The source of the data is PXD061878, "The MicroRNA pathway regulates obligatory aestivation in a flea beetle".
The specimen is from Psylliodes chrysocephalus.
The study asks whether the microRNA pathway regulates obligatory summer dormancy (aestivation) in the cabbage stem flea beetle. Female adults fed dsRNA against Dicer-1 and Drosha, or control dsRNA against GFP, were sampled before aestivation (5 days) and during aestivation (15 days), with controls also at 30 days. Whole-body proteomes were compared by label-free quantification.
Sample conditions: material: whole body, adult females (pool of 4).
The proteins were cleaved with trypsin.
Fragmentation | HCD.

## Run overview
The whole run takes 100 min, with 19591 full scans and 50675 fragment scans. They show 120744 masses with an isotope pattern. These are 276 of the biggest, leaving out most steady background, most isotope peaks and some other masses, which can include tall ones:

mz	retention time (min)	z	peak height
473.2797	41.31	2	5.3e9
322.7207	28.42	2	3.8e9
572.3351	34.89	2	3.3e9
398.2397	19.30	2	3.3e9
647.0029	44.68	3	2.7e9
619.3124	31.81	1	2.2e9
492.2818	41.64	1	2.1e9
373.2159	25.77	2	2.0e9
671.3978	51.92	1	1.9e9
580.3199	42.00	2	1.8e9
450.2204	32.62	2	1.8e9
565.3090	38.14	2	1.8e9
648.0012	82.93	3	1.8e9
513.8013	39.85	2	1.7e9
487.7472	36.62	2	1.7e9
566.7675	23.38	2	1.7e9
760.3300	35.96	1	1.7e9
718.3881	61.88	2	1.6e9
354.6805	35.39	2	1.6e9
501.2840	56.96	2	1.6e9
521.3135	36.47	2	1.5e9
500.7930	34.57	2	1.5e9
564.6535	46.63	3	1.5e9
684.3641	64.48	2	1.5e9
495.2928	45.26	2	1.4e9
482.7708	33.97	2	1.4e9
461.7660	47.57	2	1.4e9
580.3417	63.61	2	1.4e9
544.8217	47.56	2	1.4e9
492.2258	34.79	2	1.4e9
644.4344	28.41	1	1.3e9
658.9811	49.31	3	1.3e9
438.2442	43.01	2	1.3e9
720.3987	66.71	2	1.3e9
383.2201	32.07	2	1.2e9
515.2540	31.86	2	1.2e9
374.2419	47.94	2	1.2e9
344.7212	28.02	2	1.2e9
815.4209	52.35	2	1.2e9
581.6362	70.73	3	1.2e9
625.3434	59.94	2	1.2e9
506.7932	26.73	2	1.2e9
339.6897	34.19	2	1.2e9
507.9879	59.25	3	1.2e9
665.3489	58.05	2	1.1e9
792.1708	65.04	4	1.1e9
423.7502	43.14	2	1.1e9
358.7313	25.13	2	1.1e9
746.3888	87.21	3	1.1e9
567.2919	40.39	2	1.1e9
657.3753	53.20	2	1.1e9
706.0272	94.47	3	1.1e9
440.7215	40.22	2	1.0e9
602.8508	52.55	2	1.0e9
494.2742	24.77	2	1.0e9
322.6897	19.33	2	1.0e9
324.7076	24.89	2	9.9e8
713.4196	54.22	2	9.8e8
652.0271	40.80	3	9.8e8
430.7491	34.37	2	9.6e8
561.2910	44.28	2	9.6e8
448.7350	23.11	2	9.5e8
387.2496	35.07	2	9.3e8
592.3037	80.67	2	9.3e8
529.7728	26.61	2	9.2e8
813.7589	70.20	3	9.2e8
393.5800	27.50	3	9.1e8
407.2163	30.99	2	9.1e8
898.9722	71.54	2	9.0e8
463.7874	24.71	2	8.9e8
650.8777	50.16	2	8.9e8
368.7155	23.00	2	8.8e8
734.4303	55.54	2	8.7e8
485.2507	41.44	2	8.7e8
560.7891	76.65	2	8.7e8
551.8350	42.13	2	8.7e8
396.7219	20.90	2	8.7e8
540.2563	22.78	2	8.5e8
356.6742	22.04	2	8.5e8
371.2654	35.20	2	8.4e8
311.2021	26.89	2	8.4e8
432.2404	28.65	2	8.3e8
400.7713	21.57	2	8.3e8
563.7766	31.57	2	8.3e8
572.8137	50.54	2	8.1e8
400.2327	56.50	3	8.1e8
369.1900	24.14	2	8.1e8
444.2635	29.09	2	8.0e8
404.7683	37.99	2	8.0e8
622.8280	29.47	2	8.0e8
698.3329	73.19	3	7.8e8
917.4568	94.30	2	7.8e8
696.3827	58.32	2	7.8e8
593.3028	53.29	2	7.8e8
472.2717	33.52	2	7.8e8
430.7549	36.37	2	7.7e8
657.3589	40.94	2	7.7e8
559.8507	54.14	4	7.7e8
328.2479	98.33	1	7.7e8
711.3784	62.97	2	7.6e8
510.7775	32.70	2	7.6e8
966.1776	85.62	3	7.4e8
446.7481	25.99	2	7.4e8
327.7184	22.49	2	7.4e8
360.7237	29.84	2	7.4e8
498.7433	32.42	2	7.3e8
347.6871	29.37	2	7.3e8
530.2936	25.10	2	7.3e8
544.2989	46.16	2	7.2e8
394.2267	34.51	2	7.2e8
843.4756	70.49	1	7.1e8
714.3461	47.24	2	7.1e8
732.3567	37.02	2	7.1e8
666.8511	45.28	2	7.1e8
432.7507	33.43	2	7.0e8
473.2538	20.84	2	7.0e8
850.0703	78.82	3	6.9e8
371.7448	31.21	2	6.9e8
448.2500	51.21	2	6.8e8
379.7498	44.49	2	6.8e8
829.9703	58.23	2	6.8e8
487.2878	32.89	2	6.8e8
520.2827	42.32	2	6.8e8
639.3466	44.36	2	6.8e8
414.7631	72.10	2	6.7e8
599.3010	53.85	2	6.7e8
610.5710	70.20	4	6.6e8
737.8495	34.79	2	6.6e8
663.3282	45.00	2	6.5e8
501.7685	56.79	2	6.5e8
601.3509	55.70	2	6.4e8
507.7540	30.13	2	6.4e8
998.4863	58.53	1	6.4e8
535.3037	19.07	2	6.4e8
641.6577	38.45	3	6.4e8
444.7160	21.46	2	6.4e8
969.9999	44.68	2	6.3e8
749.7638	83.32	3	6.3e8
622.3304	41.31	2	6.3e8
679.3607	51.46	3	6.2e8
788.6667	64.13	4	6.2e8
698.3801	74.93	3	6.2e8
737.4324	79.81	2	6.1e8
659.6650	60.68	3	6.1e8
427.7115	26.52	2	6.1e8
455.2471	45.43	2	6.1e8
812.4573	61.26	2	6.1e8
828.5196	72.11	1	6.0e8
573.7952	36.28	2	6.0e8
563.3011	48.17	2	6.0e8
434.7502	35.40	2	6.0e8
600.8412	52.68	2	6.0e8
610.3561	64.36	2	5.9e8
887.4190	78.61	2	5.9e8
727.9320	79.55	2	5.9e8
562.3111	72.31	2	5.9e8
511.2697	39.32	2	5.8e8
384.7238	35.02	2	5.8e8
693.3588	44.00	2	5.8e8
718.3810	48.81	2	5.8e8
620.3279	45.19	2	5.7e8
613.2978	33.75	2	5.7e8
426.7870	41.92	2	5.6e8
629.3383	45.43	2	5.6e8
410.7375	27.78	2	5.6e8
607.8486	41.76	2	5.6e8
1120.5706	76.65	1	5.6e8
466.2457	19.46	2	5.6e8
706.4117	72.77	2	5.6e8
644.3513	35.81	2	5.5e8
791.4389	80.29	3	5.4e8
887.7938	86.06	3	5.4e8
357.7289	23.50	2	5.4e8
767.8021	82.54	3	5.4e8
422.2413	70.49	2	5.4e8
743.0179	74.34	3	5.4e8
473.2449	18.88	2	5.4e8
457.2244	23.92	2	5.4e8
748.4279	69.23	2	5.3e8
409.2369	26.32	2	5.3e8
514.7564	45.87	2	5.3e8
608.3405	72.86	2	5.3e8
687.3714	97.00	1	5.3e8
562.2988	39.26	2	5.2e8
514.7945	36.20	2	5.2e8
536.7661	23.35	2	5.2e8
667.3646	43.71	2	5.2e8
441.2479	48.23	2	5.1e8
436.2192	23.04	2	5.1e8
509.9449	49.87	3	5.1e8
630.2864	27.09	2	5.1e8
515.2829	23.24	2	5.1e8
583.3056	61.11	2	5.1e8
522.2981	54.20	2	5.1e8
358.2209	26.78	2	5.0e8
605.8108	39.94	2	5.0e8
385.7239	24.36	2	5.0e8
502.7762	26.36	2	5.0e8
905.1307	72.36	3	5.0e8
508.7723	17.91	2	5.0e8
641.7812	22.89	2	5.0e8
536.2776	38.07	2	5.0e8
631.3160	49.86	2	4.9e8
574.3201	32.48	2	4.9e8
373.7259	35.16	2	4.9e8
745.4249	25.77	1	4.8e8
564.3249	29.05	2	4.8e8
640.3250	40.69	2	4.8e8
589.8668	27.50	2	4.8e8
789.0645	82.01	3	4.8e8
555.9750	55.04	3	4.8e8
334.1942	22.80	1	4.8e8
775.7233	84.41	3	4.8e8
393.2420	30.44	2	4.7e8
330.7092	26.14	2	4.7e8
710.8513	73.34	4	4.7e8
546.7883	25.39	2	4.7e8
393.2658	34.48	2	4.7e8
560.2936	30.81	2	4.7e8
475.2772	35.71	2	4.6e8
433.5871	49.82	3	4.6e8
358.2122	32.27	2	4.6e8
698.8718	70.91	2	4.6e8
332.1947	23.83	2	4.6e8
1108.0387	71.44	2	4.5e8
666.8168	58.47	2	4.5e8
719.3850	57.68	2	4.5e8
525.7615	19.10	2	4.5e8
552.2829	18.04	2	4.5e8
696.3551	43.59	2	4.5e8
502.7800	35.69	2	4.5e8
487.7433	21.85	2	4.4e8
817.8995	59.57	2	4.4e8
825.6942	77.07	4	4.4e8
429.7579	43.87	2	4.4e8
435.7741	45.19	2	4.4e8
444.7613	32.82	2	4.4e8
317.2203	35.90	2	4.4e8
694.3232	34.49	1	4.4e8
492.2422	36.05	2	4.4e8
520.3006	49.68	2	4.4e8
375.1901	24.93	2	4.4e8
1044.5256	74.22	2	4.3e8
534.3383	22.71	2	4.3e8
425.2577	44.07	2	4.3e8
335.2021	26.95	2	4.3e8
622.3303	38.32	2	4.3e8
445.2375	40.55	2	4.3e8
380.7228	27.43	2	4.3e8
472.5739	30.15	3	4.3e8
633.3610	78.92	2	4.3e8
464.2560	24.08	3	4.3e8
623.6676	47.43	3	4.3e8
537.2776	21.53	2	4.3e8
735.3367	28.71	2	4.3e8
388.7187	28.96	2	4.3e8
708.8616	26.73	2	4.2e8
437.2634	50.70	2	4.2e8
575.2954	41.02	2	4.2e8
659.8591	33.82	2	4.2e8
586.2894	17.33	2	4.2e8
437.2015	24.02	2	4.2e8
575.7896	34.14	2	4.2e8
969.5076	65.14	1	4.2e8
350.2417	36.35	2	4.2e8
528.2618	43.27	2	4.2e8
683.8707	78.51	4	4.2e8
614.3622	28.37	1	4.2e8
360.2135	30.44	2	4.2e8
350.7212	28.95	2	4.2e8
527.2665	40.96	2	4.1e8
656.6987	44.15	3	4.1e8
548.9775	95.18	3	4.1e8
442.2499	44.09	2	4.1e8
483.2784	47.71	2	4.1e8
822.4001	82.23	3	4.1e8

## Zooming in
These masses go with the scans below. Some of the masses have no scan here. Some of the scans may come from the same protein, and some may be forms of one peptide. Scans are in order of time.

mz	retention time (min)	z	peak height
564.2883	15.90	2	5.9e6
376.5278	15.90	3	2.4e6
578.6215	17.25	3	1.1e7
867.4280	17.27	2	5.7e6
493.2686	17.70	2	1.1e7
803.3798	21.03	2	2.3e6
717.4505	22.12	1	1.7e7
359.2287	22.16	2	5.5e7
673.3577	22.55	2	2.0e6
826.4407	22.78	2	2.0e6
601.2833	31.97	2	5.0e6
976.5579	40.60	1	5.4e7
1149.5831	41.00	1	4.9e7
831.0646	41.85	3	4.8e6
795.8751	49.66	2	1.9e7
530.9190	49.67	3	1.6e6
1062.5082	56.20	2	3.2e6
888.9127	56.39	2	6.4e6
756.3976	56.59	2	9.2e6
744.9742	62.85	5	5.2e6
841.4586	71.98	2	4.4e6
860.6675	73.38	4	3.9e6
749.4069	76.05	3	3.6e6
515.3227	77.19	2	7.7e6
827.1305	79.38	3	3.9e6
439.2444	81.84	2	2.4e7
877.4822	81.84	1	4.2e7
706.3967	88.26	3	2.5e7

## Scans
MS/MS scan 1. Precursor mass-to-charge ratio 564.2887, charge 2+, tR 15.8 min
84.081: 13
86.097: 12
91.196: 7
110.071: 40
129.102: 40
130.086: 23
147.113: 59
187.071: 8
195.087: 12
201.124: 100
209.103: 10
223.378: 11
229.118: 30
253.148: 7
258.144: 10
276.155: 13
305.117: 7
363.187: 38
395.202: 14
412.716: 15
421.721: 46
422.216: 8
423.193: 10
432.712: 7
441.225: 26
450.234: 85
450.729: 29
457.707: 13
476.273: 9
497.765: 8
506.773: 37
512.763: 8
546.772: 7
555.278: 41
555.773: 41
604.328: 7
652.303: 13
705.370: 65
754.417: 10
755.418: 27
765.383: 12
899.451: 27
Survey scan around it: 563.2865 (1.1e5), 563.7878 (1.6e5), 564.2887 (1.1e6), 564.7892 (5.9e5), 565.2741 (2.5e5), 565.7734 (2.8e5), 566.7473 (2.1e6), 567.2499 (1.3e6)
Interpretation: DLGHTQISEK
Match probability: 0.99
Next best: none
Peak identities:
- 84.081: imm. K-NH3
- 86.097: imm. L/I
- 110.071: imm. H
- 129.102: y1-H2O
- 130.086: y1-NH3
- 147.113: y1
- 195.087: internal GH
- 201.124: a2
- 229.118: b2
- 258.144: a3
- 276.155: y2
- 363.187: y3
- 395.202: a4
- 412.716: y7-H2O++
- 421.721: y7++
- 423.193: b4
- 441.225: y8-H2O++
- 450.234: y8++
- 476.273: y4
- 497.765: y9-H2O++
- 506.773: y9++
- 555.278: precursor-H2O++
- 555.773: precursor-NH3++
- 604.328: y5
- 652.303: b6
- 705.370: y6
- 765.383: b7
- 899.451: y8

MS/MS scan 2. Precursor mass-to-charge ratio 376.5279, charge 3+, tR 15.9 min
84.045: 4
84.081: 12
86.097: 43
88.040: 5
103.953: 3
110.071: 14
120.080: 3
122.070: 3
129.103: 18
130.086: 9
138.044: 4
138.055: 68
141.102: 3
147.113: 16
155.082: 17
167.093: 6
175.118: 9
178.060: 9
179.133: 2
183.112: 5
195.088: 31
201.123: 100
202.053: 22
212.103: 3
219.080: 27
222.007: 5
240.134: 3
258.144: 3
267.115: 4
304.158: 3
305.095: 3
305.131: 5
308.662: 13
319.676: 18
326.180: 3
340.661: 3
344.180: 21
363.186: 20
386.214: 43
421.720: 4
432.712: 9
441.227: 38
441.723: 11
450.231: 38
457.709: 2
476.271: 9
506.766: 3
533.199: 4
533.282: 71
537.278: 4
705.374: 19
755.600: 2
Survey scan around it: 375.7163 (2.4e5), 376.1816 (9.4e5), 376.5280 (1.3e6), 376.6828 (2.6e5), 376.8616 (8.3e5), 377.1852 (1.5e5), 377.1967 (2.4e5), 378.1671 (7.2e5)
Same neutral mass as scan 1, in a different charge state and at about the same time. The peaks in common include that scan's y1, y3, y4, y6, y7++, y8++ and y9++.
Interpretation: DLGHTQISEK
Match probability: 0.99
Next best: none
Peak identities:
- 84.045: imm. E-H2O
- 84.081: imm. K-NH3
- 86.097: imm. L/I
- 88.040: a1
- 110.071: imm. H
- 129.103: y1-H2O
- 130.086: y1-NH3
- 147.113: y1
- 167.093: internal GH-CO
- 195.088: internal GH
- 201.123: a2
- 212.103: b4++
- 258.144: a3
- 363.186: y3
- 421.720: y7++
- 441.227: y8-H2O++
- 441.723: y8-NH3++
- 450.231: y8++
- 476.271: y4
- 506.766: y9++
- 705.374: y6

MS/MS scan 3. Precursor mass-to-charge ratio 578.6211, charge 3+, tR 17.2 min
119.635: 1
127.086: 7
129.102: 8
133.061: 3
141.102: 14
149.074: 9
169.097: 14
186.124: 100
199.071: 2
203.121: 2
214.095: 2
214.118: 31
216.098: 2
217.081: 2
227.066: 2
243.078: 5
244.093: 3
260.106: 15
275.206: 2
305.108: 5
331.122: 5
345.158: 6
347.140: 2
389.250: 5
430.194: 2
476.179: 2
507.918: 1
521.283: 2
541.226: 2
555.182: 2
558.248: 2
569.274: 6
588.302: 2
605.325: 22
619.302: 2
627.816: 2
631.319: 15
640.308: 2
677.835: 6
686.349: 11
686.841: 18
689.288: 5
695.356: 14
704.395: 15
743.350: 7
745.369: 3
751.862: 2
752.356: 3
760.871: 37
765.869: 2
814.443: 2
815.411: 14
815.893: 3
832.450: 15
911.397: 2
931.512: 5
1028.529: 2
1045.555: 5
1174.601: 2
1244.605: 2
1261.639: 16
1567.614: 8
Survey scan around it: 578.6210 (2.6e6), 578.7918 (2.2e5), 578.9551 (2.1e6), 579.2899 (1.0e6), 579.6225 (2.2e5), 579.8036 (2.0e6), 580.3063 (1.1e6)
Interpretation: NVMQSENVQVSENKK
Match probability: 0.99
Next best: none
Peak identities:
- 129.102: y1-H2O
- 186.124: a2
- 199.071: internal SE-H2O
- 214.118: b2
- 216.098: internal QS
- 217.081: internal SE
- 244.093: internal EN
- 260.106: internal MQ
- 275.206: y2
- 331.122: internal SEN
- 345.158: b3
- 347.140: internal MQS
- 389.250: y3
- 430.194: internal SENV
- 476.179: internal MQSE
- 588.302: y5-NH3
- 605.325: y5
- 631.319: y11++
- 686.349: y12-H2O++
- 686.841: y12-NH3++
- 689.288: b6
- 695.356: y12++
- 704.395: y6
- 751.862: y13-H2O++
- 752.356: y13-NH3++
- 760.871: y13++
- 814.443: y7-H2O
- 815.411: y7-NH3
- 832.450: y7
- 931.512: y8
- 1028.529: y9-NH3
- 1045.555: y9
- 1174.601: y10
- 1244.605: y11-NH3
- 1261.639: y11

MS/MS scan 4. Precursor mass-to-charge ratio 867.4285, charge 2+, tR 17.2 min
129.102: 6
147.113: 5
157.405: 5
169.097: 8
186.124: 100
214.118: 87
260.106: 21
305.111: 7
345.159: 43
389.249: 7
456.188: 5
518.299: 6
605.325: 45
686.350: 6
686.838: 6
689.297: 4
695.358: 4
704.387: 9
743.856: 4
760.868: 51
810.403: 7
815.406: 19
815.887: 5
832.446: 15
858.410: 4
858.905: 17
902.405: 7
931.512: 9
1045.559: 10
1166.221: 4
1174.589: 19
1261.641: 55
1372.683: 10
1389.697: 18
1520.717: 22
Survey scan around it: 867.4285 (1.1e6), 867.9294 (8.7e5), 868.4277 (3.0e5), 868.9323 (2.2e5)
Same neutral mass as scan 3, at another charge and at about the same time. Shared peaks include that scan's y6, y7, y8, y9, y10, y11, y12++ and y13++.
Interpretation: NVMQSENVQVSENKK
Match probability: 0.99
Next best: none
Peak identities:
- 129.102: y1-H2O
- 147.113: y1
- 186.124: a2
- 214.118: b2
- 260.106: internal MQ
- 345.159: b3
- 389.249: y3
- 456.188: b4-NH3
- 518.299: y4
- 605.325: y5
- 686.350: y12-H2O++
- 686.838: y12-NH3++
- 689.297: b6
- 695.358: y12++
- 704.387: y6
- 760.868: y13++
- 810.403: y14++
- 832.446: y7
- 858.410: precursor-H2O++
- 858.905: precursor-NH3++
- 902.405: b8
- 931.512: y8
- 1045.559: y9
- 1174.589: y10
- 1261.641: y11
- 1372.683: y12-NH3
- 1389.697: y12
- 1520.717: y13

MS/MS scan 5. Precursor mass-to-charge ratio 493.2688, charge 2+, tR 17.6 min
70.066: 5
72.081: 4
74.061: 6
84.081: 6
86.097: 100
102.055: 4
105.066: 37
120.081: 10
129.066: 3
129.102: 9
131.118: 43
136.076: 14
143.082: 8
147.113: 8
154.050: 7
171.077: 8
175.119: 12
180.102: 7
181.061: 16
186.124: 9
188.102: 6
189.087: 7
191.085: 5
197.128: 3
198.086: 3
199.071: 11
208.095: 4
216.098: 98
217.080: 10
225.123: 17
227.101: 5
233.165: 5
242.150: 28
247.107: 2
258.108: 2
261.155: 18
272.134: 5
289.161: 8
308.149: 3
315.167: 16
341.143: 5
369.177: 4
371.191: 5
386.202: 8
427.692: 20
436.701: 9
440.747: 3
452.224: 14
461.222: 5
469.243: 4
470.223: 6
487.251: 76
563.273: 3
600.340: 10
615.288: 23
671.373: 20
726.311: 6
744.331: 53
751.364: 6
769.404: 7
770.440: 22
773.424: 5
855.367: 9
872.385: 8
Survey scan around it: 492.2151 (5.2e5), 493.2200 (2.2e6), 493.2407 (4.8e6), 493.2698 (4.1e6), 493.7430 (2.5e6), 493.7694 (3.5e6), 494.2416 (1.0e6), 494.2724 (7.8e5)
Interpretation: SQVAIPENK
Match probability: 0.99
Next best: none
Peak identities:
- 70.066: imm. P
- 72.081: imm. V
- 84.081: imm. K-NH3
- 86.097: imm. L/I
- 102.055: imm. E
- 129.102: y1-H2O
- 147.113: y1
- 188.102: a2
- 198.086: b2-H2O
- 199.071: b2-NH3
- 216.098: b2
- 227.101: internal PE
- 261.155: y2
- 315.167: b3
- 341.143: internal PEN
- 369.177: b4-NH3
- 386.202: b4
- 440.747: y8-H2O++
- 469.243: y4-H2O
- 470.223: y4-NH3
- 487.251: y4
- 600.340: y5
- 671.373: y6
- 770.440: y7
Probably mixed in: LQEYYNR/2 at m/z 493.24, with y1 175.119, b2 242.150, y2 289.161, b3 371.191, y3 452.224, y4 615.288, y5 744.331, y6 872.385

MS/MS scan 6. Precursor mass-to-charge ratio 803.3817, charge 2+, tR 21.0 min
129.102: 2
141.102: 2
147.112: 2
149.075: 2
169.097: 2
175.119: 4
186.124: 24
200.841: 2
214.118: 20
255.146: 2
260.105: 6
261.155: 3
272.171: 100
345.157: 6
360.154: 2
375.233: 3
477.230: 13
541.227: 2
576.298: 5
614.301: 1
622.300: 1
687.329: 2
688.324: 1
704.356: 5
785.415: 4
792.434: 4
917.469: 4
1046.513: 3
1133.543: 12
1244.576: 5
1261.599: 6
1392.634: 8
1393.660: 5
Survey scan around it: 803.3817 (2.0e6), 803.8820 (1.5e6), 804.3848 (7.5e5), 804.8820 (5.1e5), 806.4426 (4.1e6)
Against scan 3, this peptide measures about 128.09 Da lighter. Recurring here: scan 3's b2 and b3. Moved by the same mass: that scan's y2 to 147.112 (y1 here), y3 to 261.155 (y2 here), y5 to 477.230 (y4 here), y6 to 576.298 (y5 here), y7 to 704.356 (y6 here).
Interpretation: NVMQSENVQVSENK
Match probability: 0.99
Next best: none
Peak identities:
- 129.102: y1-H2O
- 147.112: y1
- 186.124: a2
- 214.118: b2
- 260.105: internal MQ
- 261.155: y2
- 345.157: b3
- 477.230: y4
- 576.298: y5
- 622.300: y11-H2O++
- 687.329: y6-NH3
- 704.356: y6
- 785.415: y7-H2O
- 917.469: y8
- 1046.513: y9
- 1133.543: y10
- 1244.576: y11-NH3
- 1261.599: y11
- 1392.634: y12

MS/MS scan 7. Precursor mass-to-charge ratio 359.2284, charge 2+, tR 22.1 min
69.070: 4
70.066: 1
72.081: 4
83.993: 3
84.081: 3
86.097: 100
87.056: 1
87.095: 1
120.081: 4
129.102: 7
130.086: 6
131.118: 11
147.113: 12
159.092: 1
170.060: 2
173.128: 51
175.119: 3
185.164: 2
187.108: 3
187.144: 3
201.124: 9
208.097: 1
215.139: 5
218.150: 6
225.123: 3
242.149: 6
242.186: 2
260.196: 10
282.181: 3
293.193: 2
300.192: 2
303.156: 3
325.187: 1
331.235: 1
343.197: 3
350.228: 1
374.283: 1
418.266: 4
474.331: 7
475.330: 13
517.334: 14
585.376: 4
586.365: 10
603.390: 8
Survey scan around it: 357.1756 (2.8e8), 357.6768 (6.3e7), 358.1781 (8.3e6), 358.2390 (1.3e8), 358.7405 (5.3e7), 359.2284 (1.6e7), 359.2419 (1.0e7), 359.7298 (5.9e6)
Interpretation: ISVSLAK
Match probability: 0.95
Next best: none
Peak identities:
- 72.081: imm. V
- 84.081: imm. K-NH3
- 86.097: imm. L/I
- 129.102: y1-H2O
- 130.086: y1-NH3
- 147.113: y1
- 173.128: a2
- 187.108: internal SV
- 201.124: b2
- 218.150: y2
- 282.181: b3-H2O
- 300.192: b3
- 331.235: y3
- 418.266: y4
- 517.334: y5

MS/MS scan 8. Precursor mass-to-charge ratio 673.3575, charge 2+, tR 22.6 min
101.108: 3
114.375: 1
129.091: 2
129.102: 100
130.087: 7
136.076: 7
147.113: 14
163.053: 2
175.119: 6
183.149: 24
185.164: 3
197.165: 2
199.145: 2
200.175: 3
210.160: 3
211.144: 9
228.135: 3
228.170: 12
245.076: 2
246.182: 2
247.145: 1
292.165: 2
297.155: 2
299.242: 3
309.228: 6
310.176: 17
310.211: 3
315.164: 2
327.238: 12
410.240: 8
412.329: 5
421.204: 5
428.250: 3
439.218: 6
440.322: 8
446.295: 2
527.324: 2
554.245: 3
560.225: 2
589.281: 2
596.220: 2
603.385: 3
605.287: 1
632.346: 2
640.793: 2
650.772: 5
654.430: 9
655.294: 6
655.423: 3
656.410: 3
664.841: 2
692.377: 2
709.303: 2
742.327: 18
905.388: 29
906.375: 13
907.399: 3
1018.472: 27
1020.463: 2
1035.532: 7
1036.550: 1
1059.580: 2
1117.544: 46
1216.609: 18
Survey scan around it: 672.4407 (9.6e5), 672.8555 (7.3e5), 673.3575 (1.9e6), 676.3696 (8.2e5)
Interpretation: KVVLYSTDEYK isolated at M+1
Match probability: 0.99
Next best: none
Peak identities:
- 101.108: a1
- 129.102: y1-H2O
- 130.087: y1-NH3
- 136.076: imm. Y
- 147.113: y1
- 199.145: internal VV
- 200.175: a2
- 210.160: b2-H2O
- 211.144: b2-NH3
- 228.170: b2
- 245.076: internal DE
- 292.165: y2-H2O
- 299.242: a3
- 309.228: b3-H2O
- 310.176: y2
- 310.211: b3-NH3
- 327.238: b3
- 412.329: a4
- 421.204: y3-H2O
- 439.218: y3
- 440.322: b4
- 554.245: y4
- 603.385: b5
- 655.294: y5
- 742.327: y6
- 905.388: y7
- 1018.472: y8
- 1035.532: b9
- 1117.544: y9
- 1216.609: y10

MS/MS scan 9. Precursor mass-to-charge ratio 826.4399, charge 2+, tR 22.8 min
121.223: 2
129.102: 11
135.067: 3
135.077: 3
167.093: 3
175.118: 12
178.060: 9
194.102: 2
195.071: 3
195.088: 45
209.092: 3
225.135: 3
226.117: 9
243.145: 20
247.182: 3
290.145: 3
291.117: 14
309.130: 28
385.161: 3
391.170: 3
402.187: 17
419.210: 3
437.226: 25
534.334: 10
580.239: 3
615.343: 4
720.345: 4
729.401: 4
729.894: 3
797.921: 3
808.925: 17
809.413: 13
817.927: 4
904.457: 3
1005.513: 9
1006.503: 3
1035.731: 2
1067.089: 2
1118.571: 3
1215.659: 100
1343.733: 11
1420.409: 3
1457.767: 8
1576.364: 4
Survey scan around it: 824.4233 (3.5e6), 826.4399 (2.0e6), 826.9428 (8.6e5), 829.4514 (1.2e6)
Interpretation: GHNKPITALTLSEDR
Match probability: 0.99
Next best: none
Peak identities:
- 167.093: a2
- 175.118: y1
- 195.088: b2
- 243.145: internal NK
- 290.145: y2
- 291.117: b3-H2O
- 309.130: b3
- 419.210: b4-H2O
- 437.226: b4
- 720.345: y6
- 729.401: y13++
- 797.921: y14++
- 817.927: precursor-NH3++
- 904.457: y8
- 1005.513: y9
- 1215.659: y11
- 1343.733: y12
- 1457.767: y13

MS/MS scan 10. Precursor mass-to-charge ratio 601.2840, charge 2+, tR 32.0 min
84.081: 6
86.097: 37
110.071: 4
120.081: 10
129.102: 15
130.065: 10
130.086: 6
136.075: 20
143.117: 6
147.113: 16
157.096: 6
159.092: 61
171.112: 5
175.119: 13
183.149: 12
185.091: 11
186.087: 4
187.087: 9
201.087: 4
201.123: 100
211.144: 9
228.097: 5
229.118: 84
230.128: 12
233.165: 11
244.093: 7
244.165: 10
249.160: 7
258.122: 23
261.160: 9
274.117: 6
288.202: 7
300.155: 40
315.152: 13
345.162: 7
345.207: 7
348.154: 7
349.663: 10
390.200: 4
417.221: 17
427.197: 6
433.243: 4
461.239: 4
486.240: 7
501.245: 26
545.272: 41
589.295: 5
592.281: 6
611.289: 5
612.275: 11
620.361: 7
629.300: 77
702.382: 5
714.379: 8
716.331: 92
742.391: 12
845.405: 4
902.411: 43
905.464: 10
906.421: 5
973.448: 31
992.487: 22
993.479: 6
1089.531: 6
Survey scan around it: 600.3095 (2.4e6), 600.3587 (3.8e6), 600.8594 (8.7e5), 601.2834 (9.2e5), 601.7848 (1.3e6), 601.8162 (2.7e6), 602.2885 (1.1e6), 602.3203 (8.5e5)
Interpretation: DIAWSPDNQR
Match probability: 0.99
Next best: none
Peak identities:
- 86.097: imm. L/I
- 157.096: internal SP-CO
- 159.092: imm. W
- 175.119: y1
- 185.091: internal SP
- 201.123: a2
- 229.118: b2
- 230.128: internal AW-CO
- 258.122: internal AW
- 274.117: internal WS
- 300.155: b3
- 315.152: y5++
- 349.663: y6-H2O++
- 417.221: y3
- 592.281: precursor-H2O++
- 611.289: y5-H2O
- 612.275: y5-NH3
- 629.300: y5
- 716.331: y6
- 902.411: y7
- 973.448: y8
Probably mixed in: LPSYLQPC[Carbamidomethyl]PK/2 at m/z 601.82, with y1 147.113, b2 211.144, y2 244.165, b4 461.239, y4 501.245, b6 702.382, y6 742.391, y8 992.487

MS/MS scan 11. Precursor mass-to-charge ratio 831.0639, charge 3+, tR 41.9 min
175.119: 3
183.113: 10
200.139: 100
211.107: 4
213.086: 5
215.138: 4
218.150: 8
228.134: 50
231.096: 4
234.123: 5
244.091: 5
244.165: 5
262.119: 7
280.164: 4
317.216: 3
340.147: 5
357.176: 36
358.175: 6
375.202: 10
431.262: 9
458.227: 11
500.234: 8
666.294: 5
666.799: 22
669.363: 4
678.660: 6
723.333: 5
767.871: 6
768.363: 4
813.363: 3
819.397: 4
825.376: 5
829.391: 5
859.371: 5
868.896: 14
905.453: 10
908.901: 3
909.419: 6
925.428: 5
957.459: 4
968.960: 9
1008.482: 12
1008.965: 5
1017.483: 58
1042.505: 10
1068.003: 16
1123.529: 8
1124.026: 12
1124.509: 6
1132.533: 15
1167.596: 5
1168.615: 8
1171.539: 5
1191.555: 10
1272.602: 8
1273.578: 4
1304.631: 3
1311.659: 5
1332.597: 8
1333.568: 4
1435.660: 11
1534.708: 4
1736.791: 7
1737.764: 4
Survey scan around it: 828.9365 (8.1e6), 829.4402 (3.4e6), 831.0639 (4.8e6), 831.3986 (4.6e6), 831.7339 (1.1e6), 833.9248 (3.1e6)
Interpretation: NIETPSISDVYTEHSC[Carbamidomethyl]QVNVAK
Match probability: 0.99
Next best: none
Peak identities:
- 200.139: a2
- 211.107: b2-NH3
- 213.086: internal ET-H2O
- 218.150: y2
- 228.134: b2
- 231.096: internal ET
- 317.216: y3
- 340.147: b3-NH3
- 357.176: b3
- 431.262: y4
- 458.227: b4
- 500.234: internal PSISD
- 767.871: y13++
- 825.376: y14++
- 868.896: y15++
- 905.453: y8
- 908.901: b16-NH3++
- 925.428: y16++
- 957.459: b9
- 968.960: y17++
- 1008.482: y18-H2O++
- 1008.965: y18-NH3++
- 1017.483: y18++
- 1042.505: y9
- 1068.003: y19++
- 1123.529: y20-H2O++
- 1124.026: y20-NH3++
- 1132.533: y20++
- 1171.539: y10
- 1272.602: y11
- 1435.660: y12
- 1534.708: y13
- 1736.791: y15

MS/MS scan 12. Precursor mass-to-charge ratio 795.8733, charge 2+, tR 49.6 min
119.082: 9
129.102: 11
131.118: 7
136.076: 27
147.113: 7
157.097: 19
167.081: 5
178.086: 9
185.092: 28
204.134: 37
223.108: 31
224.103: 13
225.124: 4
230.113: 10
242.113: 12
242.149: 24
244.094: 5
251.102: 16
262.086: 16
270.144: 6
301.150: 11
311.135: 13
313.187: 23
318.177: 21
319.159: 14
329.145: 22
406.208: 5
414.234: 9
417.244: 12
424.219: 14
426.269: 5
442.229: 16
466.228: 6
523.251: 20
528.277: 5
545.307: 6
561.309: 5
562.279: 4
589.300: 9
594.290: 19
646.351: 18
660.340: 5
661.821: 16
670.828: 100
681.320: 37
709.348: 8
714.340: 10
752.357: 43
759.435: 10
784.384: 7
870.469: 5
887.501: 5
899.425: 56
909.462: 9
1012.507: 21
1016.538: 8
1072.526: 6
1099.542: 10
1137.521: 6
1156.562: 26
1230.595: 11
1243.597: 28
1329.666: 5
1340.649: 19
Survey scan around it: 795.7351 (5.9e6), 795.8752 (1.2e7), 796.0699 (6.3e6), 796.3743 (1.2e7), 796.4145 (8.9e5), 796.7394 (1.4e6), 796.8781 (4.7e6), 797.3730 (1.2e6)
Interpretation: YSPSGSLFASAGFDGK
Match probability: 0.99
Next best: none
Peak identities:
- 129.102: y1-H2O
- 136.076: imm. Y
- 147.113: y1
- 157.097: internal SP-CO
- 167.081: internal SP-H2O
- 185.092: internal SP
- 204.134: y2
- 223.108: a2
- 224.103: internal PSG-H2O
- 230.113: internal ASA
- 242.113: internal PSG
- 251.102: b2
- 301.150: y3-H2O
- 319.159: y3
- 329.145: internal SPSG
- 442.229: internal PSGSL
- 466.228: y4
- 523.251: y5
- 589.300: internal PSGSLF
- 594.290: y6
- 661.821: y14-H2O++
- 670.828: y14++
- 681.320: y7
- 714.340: y15++
- 752.357: y8
- 899.425: y9
- 1012.507: y10
- 1099.542: y11
- 1156.562: y12
- 1243.597: y13
- 1340.649: y14

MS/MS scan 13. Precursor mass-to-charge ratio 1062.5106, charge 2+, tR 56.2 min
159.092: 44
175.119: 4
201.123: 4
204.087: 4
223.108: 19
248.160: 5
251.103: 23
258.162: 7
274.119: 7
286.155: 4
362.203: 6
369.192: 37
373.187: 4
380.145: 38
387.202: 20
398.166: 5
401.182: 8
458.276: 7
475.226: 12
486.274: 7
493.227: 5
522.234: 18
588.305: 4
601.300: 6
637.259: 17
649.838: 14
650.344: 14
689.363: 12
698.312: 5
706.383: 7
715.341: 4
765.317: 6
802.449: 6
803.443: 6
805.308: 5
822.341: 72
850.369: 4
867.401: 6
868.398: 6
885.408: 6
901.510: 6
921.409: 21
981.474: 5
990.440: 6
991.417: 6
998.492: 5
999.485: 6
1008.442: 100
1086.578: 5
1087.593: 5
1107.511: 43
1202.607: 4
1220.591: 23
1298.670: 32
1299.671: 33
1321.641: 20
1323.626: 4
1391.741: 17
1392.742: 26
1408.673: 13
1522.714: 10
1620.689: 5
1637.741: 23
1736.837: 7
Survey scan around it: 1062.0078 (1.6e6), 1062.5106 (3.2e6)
Interpretation: LSWVDNSTLVSVGQDC[Carbamidomethyl]NTK isolated at M+1
Match probability: 0.99
Next best: none
Peak identities:
- 159.092: imm. W
- 201.123: b2
- 248.160: y2
- 258.162: internal WV-CO
- 274.119: internal SW
- 286.155: internal WV
- 362.203: y3
- 369.192: b3-H2O
- 373.187: internal SWV
- 387.202: b3
- 401.182: internal WVD
- 458.276: a4
- 486.274: b4
- 522.234: y4
- 601.300: b5
- 637.259: y5
- 698.312: b6-NH3
- 715.341: b6
- 765.317: y6
- 805.308: y7-NH3
- 822.341: y7
- 885.408: b8-H2O
- 921.409: y8
- 990.440: y9-H2O
- 991.417: y9-NH3
- 998.492: b9-H2O
- 999.485: b9-NH3
- 1008.442: y9
- 1107.511: y10
- 1202.607: b11
- 1220.591: y11
- 1321.641: y12
- 1408.673: y13
- 1522.714: y14
- 1637.741: y15

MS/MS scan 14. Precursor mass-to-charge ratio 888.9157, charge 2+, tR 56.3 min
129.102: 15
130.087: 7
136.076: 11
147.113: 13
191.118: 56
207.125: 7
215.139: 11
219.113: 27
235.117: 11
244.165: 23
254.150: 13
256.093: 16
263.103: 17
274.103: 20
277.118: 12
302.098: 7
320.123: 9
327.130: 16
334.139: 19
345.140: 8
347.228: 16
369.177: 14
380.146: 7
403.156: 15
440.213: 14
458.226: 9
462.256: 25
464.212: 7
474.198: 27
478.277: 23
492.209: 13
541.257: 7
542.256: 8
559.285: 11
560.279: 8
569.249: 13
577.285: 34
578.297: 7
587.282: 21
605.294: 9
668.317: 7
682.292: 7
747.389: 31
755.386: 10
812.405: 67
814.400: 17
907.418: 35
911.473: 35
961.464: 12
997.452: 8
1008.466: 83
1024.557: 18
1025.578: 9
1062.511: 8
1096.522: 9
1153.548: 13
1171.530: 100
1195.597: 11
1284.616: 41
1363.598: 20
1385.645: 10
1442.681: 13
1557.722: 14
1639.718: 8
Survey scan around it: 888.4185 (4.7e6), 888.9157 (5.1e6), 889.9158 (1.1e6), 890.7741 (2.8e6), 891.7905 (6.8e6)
Interpretation: AFDGTLYTC[Carbamidomethyl]GIDDSLK isolated at M+1
Match probability: 0.99
Next best: none
Peak identities:
- 129.102: y1-H2O
- 130.087: y1-NH3
- 136.076: imm. Y
- 147.113: y1
- 191.118: a2
- 215.139: internal TL
- 219.113: b2
- 256.093: internal DGT-H2O
- 263.103: internal FD
- 274.103: internal DGT
- 320.123: internal FDG
- 334.139: b3
- 347.228: y3
- 462.256: y4
- 464.212: a5
- 474.198: b5-H2O
- 492.209: b5
- 577.285: y5
- 587.282: b6-H2O
- 605.294: b6
- 747.389: y7
- 907.418: y8
- 1008.466: y9
- 1171.530: y10
- 1284.616: y11
- 1442.681: y13
- 1557.722: y14

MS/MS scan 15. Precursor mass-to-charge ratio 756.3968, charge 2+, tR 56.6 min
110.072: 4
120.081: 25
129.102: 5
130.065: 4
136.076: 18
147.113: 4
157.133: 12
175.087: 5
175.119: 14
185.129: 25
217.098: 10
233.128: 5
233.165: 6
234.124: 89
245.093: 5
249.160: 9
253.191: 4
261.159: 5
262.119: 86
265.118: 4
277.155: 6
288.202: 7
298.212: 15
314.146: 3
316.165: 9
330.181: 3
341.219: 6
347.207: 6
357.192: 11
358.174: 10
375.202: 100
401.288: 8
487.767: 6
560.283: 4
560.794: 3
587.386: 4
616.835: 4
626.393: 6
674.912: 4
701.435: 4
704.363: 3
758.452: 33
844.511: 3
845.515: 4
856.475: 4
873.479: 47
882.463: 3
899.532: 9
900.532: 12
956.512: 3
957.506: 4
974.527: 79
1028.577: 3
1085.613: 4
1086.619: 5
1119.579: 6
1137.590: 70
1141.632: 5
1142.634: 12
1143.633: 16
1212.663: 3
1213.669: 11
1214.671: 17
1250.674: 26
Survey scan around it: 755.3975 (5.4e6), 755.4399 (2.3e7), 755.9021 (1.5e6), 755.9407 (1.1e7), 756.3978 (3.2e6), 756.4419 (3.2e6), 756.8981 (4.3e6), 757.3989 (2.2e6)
Interpretation: NFLYTN[Deamidated]GNSVIIR
Match probability: 0.99
Next best: none
Peak identities:
- 120.081: imm. F
- 136.076: imm. Y
- 175.119: y1
- 233.165: internal FL-CO
- 234.124: a2
- 245.093: b2-NH3
- 249.160: internal LY-CO
- 261.159: internal FL
- 262.119: b2
- 265.118: internal YT
- 277.155: internal LY
- 288.202: y2
- 347.207: a3
- 357.192: b3-H2O
- 358.174: b3-NH3
- 375.202: b3
- 401.288: y3
- 487.767: y9++
- 587.386: y5
- 616.835: y11-H2O++
- 701.435: y6
- 758.452: y7
- 873.479: y8
- 956.512: y9-H2O
- 957.506: y9-NH3
- 974.527: y9
- 1119.579: y10-H2O
- 1137.590: y10
- 1250.674: y11

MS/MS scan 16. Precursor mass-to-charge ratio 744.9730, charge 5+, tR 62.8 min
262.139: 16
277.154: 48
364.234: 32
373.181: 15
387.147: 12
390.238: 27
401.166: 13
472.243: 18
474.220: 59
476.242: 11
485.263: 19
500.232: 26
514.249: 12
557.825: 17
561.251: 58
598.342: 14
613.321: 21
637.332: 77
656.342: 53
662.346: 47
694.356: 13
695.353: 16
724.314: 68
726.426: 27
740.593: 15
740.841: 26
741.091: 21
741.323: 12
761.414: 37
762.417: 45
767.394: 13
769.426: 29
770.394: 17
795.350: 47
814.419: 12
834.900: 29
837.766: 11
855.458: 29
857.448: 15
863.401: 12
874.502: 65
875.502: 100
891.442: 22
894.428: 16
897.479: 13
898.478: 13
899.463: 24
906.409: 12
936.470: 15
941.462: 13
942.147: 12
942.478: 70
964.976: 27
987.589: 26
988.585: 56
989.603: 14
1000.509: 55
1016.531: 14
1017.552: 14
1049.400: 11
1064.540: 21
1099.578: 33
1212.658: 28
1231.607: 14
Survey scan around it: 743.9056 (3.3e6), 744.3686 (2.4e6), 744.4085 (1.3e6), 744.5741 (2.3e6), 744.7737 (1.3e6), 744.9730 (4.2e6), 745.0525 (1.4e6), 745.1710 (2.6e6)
Interpretation: LHIYELQGNDLNQIHELTHLGAVTDVAYSPDDK isolated at M+2
Match probability: 0.65
Next best: LHIYELQGNDLN[Deamidated]QIHELTHLGAVTDVAYSPDDK isolated at M+1 (0.10); LHIYELQGN[Deamidated]DLNQIHELTHLGAVTDVAYSPDDK isolated at M+1 (0.05)
Peak identities, assuming the first:
- 262.139: y2
- 364.234: b3
- 474.220: y4
- 561.251: y5
- 656.342: b5
- 724.314: y6
- 769.426: b6
- 770.394: y21+++
- 795.350: y7
- 894.428: y8
- 897.479: b7
- 898.478: b7 isotope
- 941.462: y26+++
- 942.478: b25+++

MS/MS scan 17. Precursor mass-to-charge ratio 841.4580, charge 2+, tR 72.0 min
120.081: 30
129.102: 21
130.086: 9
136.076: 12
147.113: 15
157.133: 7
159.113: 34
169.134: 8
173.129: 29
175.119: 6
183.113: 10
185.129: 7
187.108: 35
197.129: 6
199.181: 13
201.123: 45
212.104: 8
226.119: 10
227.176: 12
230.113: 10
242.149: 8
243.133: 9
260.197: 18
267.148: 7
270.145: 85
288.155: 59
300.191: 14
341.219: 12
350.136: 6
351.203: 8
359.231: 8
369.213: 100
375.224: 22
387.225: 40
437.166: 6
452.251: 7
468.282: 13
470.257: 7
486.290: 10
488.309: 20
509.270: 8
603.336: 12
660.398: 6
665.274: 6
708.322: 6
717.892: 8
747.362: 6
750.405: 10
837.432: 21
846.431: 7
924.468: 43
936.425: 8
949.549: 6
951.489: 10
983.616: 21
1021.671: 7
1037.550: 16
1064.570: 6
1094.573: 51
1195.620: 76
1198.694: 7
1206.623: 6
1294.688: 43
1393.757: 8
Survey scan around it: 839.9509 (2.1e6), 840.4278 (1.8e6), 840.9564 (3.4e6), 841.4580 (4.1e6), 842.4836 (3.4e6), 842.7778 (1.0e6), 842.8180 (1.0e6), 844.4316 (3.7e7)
Interpretation: SVTVVTGLSSFDIDLK isolated at M+1
Match probability: 0.99
Next best: none
Peak identities:
- 120.081: imm. F
- 129.102: y1-H2O
- 130.086: y1-NH3
- 147.113: y1
- 159.113: a2
- 173.129: internal VT-CO
- 183.113: internal VT-H2O
- 187.108: b2
- 201.123: internal VT
- 260.197: y2
- 270.145: b3-H2O
- 288.155: b3
- 300.191: internal VTV
- 350.136: internal SFD
- 359.231: a4
- 369.213: b4-H2O
- 375.224: y3
- 387.225: b4
- 437.166: internal SSFD
- 468.282: b5-H2O
- 486.290: b5
- 488.309: y4
- 603.336: y5
- 750.405: y6
- 837.432: y7
- 924.468: y8
- 1037.550: y9
- 1094.573: y10
- 1195.620: y11
- 1294.688: y12
- 1393.757: y13

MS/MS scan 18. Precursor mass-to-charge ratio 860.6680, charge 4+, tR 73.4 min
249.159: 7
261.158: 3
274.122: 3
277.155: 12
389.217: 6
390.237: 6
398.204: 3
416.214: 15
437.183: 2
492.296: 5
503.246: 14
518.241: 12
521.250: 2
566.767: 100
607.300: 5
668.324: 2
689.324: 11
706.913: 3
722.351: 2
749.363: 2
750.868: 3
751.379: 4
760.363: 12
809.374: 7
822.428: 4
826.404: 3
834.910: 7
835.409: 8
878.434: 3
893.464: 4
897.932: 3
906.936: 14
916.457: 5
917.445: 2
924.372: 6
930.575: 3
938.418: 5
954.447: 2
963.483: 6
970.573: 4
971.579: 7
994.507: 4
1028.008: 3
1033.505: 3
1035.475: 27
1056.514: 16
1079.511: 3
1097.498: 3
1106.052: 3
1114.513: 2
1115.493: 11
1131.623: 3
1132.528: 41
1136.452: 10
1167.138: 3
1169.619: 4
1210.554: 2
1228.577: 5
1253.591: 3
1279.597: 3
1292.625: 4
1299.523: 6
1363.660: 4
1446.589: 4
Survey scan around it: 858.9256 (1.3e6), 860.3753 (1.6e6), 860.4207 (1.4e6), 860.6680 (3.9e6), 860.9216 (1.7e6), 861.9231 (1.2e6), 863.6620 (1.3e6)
Interpretation: IYLYDGTSSDLVGEIGSPAHAGGVYGVAWSPDGK isolated at M+1
Match probability: 0.99
Next best: none
Peak identities:
- 249.159: a2
- 277.155: b2
- 390.237: b3
- 398.204: y4-H2O
- 416.214: y4
- 503.246: y5
- 668.324: b5
- 689.324: y6
- 750.868: y15++
- 760.363: y7
- 826.404: b7
- 834.910: y17++
- 835.409: y17++ isotope
- 878.434: y18++
- 897.932: y19-H2O++
- 906.936: y19++
- 916.457: y9
- 963.483: y20++
- 1028.008: y21++
- 1056.514: y22++
- 1079.511: y10
- 1097.498: b10-H2O
- 1106.052: y23++
- 1115.493: b10
- 1210.554: b11-H2O
- 1228.577: b11
- 1292.625: y13
- 1363.660: y14

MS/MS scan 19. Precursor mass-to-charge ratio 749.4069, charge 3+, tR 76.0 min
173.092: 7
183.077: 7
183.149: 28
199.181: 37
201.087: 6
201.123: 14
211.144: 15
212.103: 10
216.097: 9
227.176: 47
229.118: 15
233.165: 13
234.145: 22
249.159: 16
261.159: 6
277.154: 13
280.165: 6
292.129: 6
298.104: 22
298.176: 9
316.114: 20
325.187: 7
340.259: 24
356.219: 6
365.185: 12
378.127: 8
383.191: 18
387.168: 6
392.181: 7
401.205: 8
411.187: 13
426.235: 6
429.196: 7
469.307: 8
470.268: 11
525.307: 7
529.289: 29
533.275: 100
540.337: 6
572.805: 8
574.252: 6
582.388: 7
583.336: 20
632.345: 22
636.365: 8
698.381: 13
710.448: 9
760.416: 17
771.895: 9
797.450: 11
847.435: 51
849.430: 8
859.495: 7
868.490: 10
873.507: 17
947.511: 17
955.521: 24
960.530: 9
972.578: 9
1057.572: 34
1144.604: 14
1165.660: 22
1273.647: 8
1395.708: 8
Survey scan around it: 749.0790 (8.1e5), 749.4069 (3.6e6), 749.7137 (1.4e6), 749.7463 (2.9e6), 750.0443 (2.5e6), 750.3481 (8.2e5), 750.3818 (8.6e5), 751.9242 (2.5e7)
Interpretation: ILLLEAGYVESPISQVPAMSK isolated at M+1
Match probability: 0.99
Next best: none
Peak identities:
- 173.092: internal EA-CO
- 183.077: internal EA-H2O
- 183.149: internal PI-CO
- 199.181: a2
- 201.087: internal EA
- 201.123: internal IS
- 211.144: internal PI
- 216.097: internal SQ
- 227.176: b2
- 229.118: internal VE
- 234.145: y2
- 280.165: internal SPI-H2O
- 292.129: internal AGY
- 298.176: internal SPI
- 325.187: internal QVP
- 340.259: b3
- 356.219: internal LLE
- 365.185: y3
- 387.168: internal PAMS
- 392.181: internal YVE
- 426.235: internal PISQ
- 525.307: internal PISQV
- 529.289: y10++
- 533.275: y5
- 572.805: y11++
- 582.388: b5
- 632.345: y6
- 710.448: b7
- 847.435: y8
- 873.507: b8
- 972.578: b9
- 1057.572: y10
- 1144.604: y11
- 1273.647: y12

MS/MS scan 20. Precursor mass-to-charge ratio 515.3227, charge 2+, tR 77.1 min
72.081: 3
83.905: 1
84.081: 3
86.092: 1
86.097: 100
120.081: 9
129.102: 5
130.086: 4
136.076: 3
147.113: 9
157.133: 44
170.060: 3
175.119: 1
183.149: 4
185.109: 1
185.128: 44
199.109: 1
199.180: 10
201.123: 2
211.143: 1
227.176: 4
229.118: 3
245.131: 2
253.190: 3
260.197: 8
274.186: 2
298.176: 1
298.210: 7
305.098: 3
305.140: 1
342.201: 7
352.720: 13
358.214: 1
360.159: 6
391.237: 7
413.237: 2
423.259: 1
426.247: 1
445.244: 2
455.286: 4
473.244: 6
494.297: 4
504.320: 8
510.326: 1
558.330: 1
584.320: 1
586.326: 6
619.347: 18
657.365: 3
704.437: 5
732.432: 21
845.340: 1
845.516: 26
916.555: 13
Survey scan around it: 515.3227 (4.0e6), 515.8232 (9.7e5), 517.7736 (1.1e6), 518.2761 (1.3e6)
Interpretation: LALLDLMLK
Match probability: 0.99
Next best: none
Peak identities:
- 84.081: imm. K-NH3
- 86.097: imm. L/I
- 129.102: y1-H2O
- 130.086: y1-NH3
- 147.113: y1
- 157.133: a2
- 185.128: b2
- 199.180: internal LL-CO
- 201.123: internal LD-CO
- 227.176: internal LL
- 229.118: internal LD
- 245.131: internal LM
- 260.197: y2
- 298.210: b3
- 342.201: internal LLD
- 358.214: internal LML
- 360.159: internal DLM
- 391.237: y3
- 413.237: internal ALLD
- 423.259: y7++
- 455.286: internal LLDL
- 473.244: internal LDLM
- 504.320: y4
- 619.347: y5
- 732.432: y6
- 845.516: y7
- 916.555: y8

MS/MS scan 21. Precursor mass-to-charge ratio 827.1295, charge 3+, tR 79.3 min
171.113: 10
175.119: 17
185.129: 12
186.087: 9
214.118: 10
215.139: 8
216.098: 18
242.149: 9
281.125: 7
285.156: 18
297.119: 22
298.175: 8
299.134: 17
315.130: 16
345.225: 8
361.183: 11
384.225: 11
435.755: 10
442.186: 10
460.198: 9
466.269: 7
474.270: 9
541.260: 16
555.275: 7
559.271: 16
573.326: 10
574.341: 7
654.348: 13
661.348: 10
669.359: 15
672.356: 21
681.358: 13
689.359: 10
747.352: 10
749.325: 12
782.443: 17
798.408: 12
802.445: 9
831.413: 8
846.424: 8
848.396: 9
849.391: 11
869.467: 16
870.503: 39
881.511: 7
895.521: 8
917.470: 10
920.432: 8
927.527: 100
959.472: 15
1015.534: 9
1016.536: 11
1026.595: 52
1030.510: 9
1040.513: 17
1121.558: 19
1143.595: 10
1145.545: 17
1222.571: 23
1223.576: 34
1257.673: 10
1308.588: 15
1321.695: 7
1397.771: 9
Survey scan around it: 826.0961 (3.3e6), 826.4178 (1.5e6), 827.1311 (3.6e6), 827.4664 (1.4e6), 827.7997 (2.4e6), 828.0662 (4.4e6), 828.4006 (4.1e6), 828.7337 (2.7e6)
Interpretation: VADSSVIPVTISGNLVGPSIVIGER
Match probability: 0.99
Next best: none
Peak identities:
- 171.113: b2
- 175.119: y1
- 285.156: internal GNL
- 298.175: internal PVT
- 361.183: y3
- 384.225: internal GNLV
- 435.755: y8++
- 460.198: b5
- 474.270: y4
- 541.260: b6-H2O
- 559.271: b6
- 654.348: b7-H2O
- 672.356: b7
- 870.503: y8
- 895.521: y18-H2O++
- 927.527: y9
- 1026.595: y10
- 1397.771: y14

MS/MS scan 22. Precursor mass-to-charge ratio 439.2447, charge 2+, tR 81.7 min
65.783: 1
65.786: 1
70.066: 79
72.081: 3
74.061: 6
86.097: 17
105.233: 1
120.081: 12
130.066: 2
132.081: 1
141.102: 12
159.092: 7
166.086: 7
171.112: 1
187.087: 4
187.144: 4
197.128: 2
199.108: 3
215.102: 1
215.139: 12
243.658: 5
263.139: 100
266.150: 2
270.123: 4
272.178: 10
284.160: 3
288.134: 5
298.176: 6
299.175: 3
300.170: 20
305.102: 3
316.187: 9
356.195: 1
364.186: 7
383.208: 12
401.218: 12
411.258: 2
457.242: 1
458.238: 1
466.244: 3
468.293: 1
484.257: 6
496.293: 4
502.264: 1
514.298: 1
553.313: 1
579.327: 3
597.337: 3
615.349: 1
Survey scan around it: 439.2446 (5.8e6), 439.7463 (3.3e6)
Interpretation: LWTITPF
Match probability: 0.99
Next best: none
Peak identities:
- 70.066: imm. P
- 74.061: imm. T
- 86.097: imm. L/I
- 120.081: imm. F
- 159.092: imm. W
- 166.086: y1
- 171.112: internal TP-CO
- 187.144: internal TI-CO
- 197.128: internal TI-H2O
- 199.108: internal TP
- 215.139: internal TI
- 263.139: y2
- 270.123: internal WT-H2O
- 272.178: a2
- 288.134: internal WT
- 298.176: internal TIT-H2O
- 300.170: b2
- 316.187: internal TIT
- 364.186: y3
- 383.208: b3-H2O
- 401.218: b3
- 496.293: b4-H2O
- 502.264: internal WTIT
- 514.298: b4
- 597.337: b5-H2O
- 615.349: b5

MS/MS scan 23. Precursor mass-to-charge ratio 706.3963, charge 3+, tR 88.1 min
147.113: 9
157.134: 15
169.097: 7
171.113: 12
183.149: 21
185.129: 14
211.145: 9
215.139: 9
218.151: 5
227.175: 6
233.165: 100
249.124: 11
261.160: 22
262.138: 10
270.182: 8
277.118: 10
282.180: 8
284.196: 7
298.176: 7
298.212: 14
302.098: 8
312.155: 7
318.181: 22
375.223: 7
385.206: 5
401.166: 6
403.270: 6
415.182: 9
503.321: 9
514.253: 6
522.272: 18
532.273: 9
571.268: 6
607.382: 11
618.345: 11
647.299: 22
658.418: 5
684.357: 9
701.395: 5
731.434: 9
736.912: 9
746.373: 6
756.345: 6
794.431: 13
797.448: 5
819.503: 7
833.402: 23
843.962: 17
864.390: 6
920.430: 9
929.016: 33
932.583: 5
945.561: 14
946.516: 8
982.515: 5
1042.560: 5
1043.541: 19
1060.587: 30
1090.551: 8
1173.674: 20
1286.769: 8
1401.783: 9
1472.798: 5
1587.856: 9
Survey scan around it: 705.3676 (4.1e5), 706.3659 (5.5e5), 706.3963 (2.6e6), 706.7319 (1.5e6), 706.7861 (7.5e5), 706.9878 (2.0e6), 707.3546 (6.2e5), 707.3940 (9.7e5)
Interpretation: no reliable match

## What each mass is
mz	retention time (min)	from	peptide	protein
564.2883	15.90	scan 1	DLGHTQISEK	Uncharacterized protein (A0A9P0CXP6)
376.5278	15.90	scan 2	DLGHTQISEK	Uncharacterized protein (A0A9P0CXP6)
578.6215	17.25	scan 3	NVMQSENVQVSENKK	Uncharacterized protein (A0A9P0CXP6)
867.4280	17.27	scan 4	NVMQSENVQVSENKK	Uncharacterized protein (A0A9P0CXP6)
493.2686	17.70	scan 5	SQVAIPENK	Uncharacterized protein (A0A9P0CXP6)
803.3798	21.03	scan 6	NVMQSENVQVSENK	Uncharacterized protein (A0A9P0CXP6)
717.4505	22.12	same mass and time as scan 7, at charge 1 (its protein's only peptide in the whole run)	ISVSLAK	Uncharacterized protein (A0A9P0GHL0) (rests on one peptide)
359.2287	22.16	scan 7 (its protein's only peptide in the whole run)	ISVSLAK	Uncharacterized protein (A0A9P0GHL0) (rests on one peptide)
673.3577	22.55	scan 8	KVVLYSTDEYK isolated at M+1	Actin-interacting protein 1 (A0A9P0GHV1)
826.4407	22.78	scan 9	GHNKPITALTLSEDR	Actin-interacting protein 1 (A0A9P0GHV1)
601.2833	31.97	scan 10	DIAWSPDNQR	Actin-interacting protein 1 (A0A9P0GHV1)
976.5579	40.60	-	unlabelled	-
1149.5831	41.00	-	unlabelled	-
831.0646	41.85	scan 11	NIETPSISDVYTEHSC[Carbamidomethyl]QVNVAK	Actin-interacting protein 1 (A0A9P0GHV1)
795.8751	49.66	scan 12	YSPSGSLFASAGFDGK	Actin-interacting protein 1 (A0A9P0GHV1)
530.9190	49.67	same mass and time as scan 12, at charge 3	YSPSGSLFASAGFDGK	Actin-interacting protein 1 (A0A9P0GHV1)
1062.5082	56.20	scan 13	LSWVDNSTLVSVGQDC[Carbamidomethyl]NTK isolated at M+1	Actin-interacting protein 1 (A0A9P0GHV1)
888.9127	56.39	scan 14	AFDGTLYTC[Carbamidomethyl]GIDDSLK isolated at M+1	Actin-interacting protein 1 (A0A9P0GHV1)
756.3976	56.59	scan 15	NFLYTN[Deamidated]GNSVIIR	Actin-interacting protein 1 (A0A9P0GHV1)
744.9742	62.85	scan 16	LHIYELQGNDLNQIHELTHLGAVTDVAYSPDDK isolated at M+2 (uncertain)	Actin-interacting protein 1 (A0A9P0GHV1)
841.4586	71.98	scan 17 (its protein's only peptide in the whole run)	SVTVVTGLSSFDIDLK isolated at M+1	Density-regulated protein (A0A9P0CJG9) (rests on one peptide)
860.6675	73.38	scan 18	IYLYDGTSSDLVGEIGSPAHAGGVYGVAWSPDGK isolated at M+1	Actin-interacting protein 1 (A0A9P0GHV1)
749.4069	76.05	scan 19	ILLLEAGYVESPISQVPAMSK isolated at M+1	Glucose-methanol-choline oxidoreductase N-terminal domain-containing protein (A0A9P0GFY0)
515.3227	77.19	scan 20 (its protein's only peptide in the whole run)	LALLDLMLK	Cytochrome P450 (A0A9P0CHQ0) (rests on one peptide)
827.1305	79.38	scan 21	VADSSVIPVTISGNLVGPSIVIGER	Glucose-methanol-choline oxidoreductase N-terminal domain-containing protein (A0A9P0GFY0)
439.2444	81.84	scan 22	LWTITPF	Actin-interacting protein 1 (A0A9P0GHV1)
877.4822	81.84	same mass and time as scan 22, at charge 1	LWTITPF	Actin-interacting protein 1 (A0A9P0GHV1)
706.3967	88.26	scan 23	unlabelled	-

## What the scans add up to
- Scans 1, 2, 3, 4, 5 and 6: 4 peptides of Uncharacterized protein (PSYICH_LOCUS9432, A0A9P0CXP6). These scans cover residues 4-12, 39-48 and 74-88 of its 351 residues.
- Scans 8, 9, 10, 11, 12, 13, 14, 15, 16, 18 and 22: 11 peptides of Actin-interacting protein 1 (PSYICH_LOCUS10029, A0A9P0GHV1). These scans cover residues 31-65, 107-116, 197-246, 317-331, 370-385, 464-496, 506-516 and 577-602 of its 602 residues.
- Scans 19 and 21: 2 peptides of Glucose-methanol-choline oxidoreductase N-terminal domain-containing protein (PSYICH_LOCUS8790, A0A9P0GFY0). These scans cover residues 88-108 and 578-602 of its 612 residues.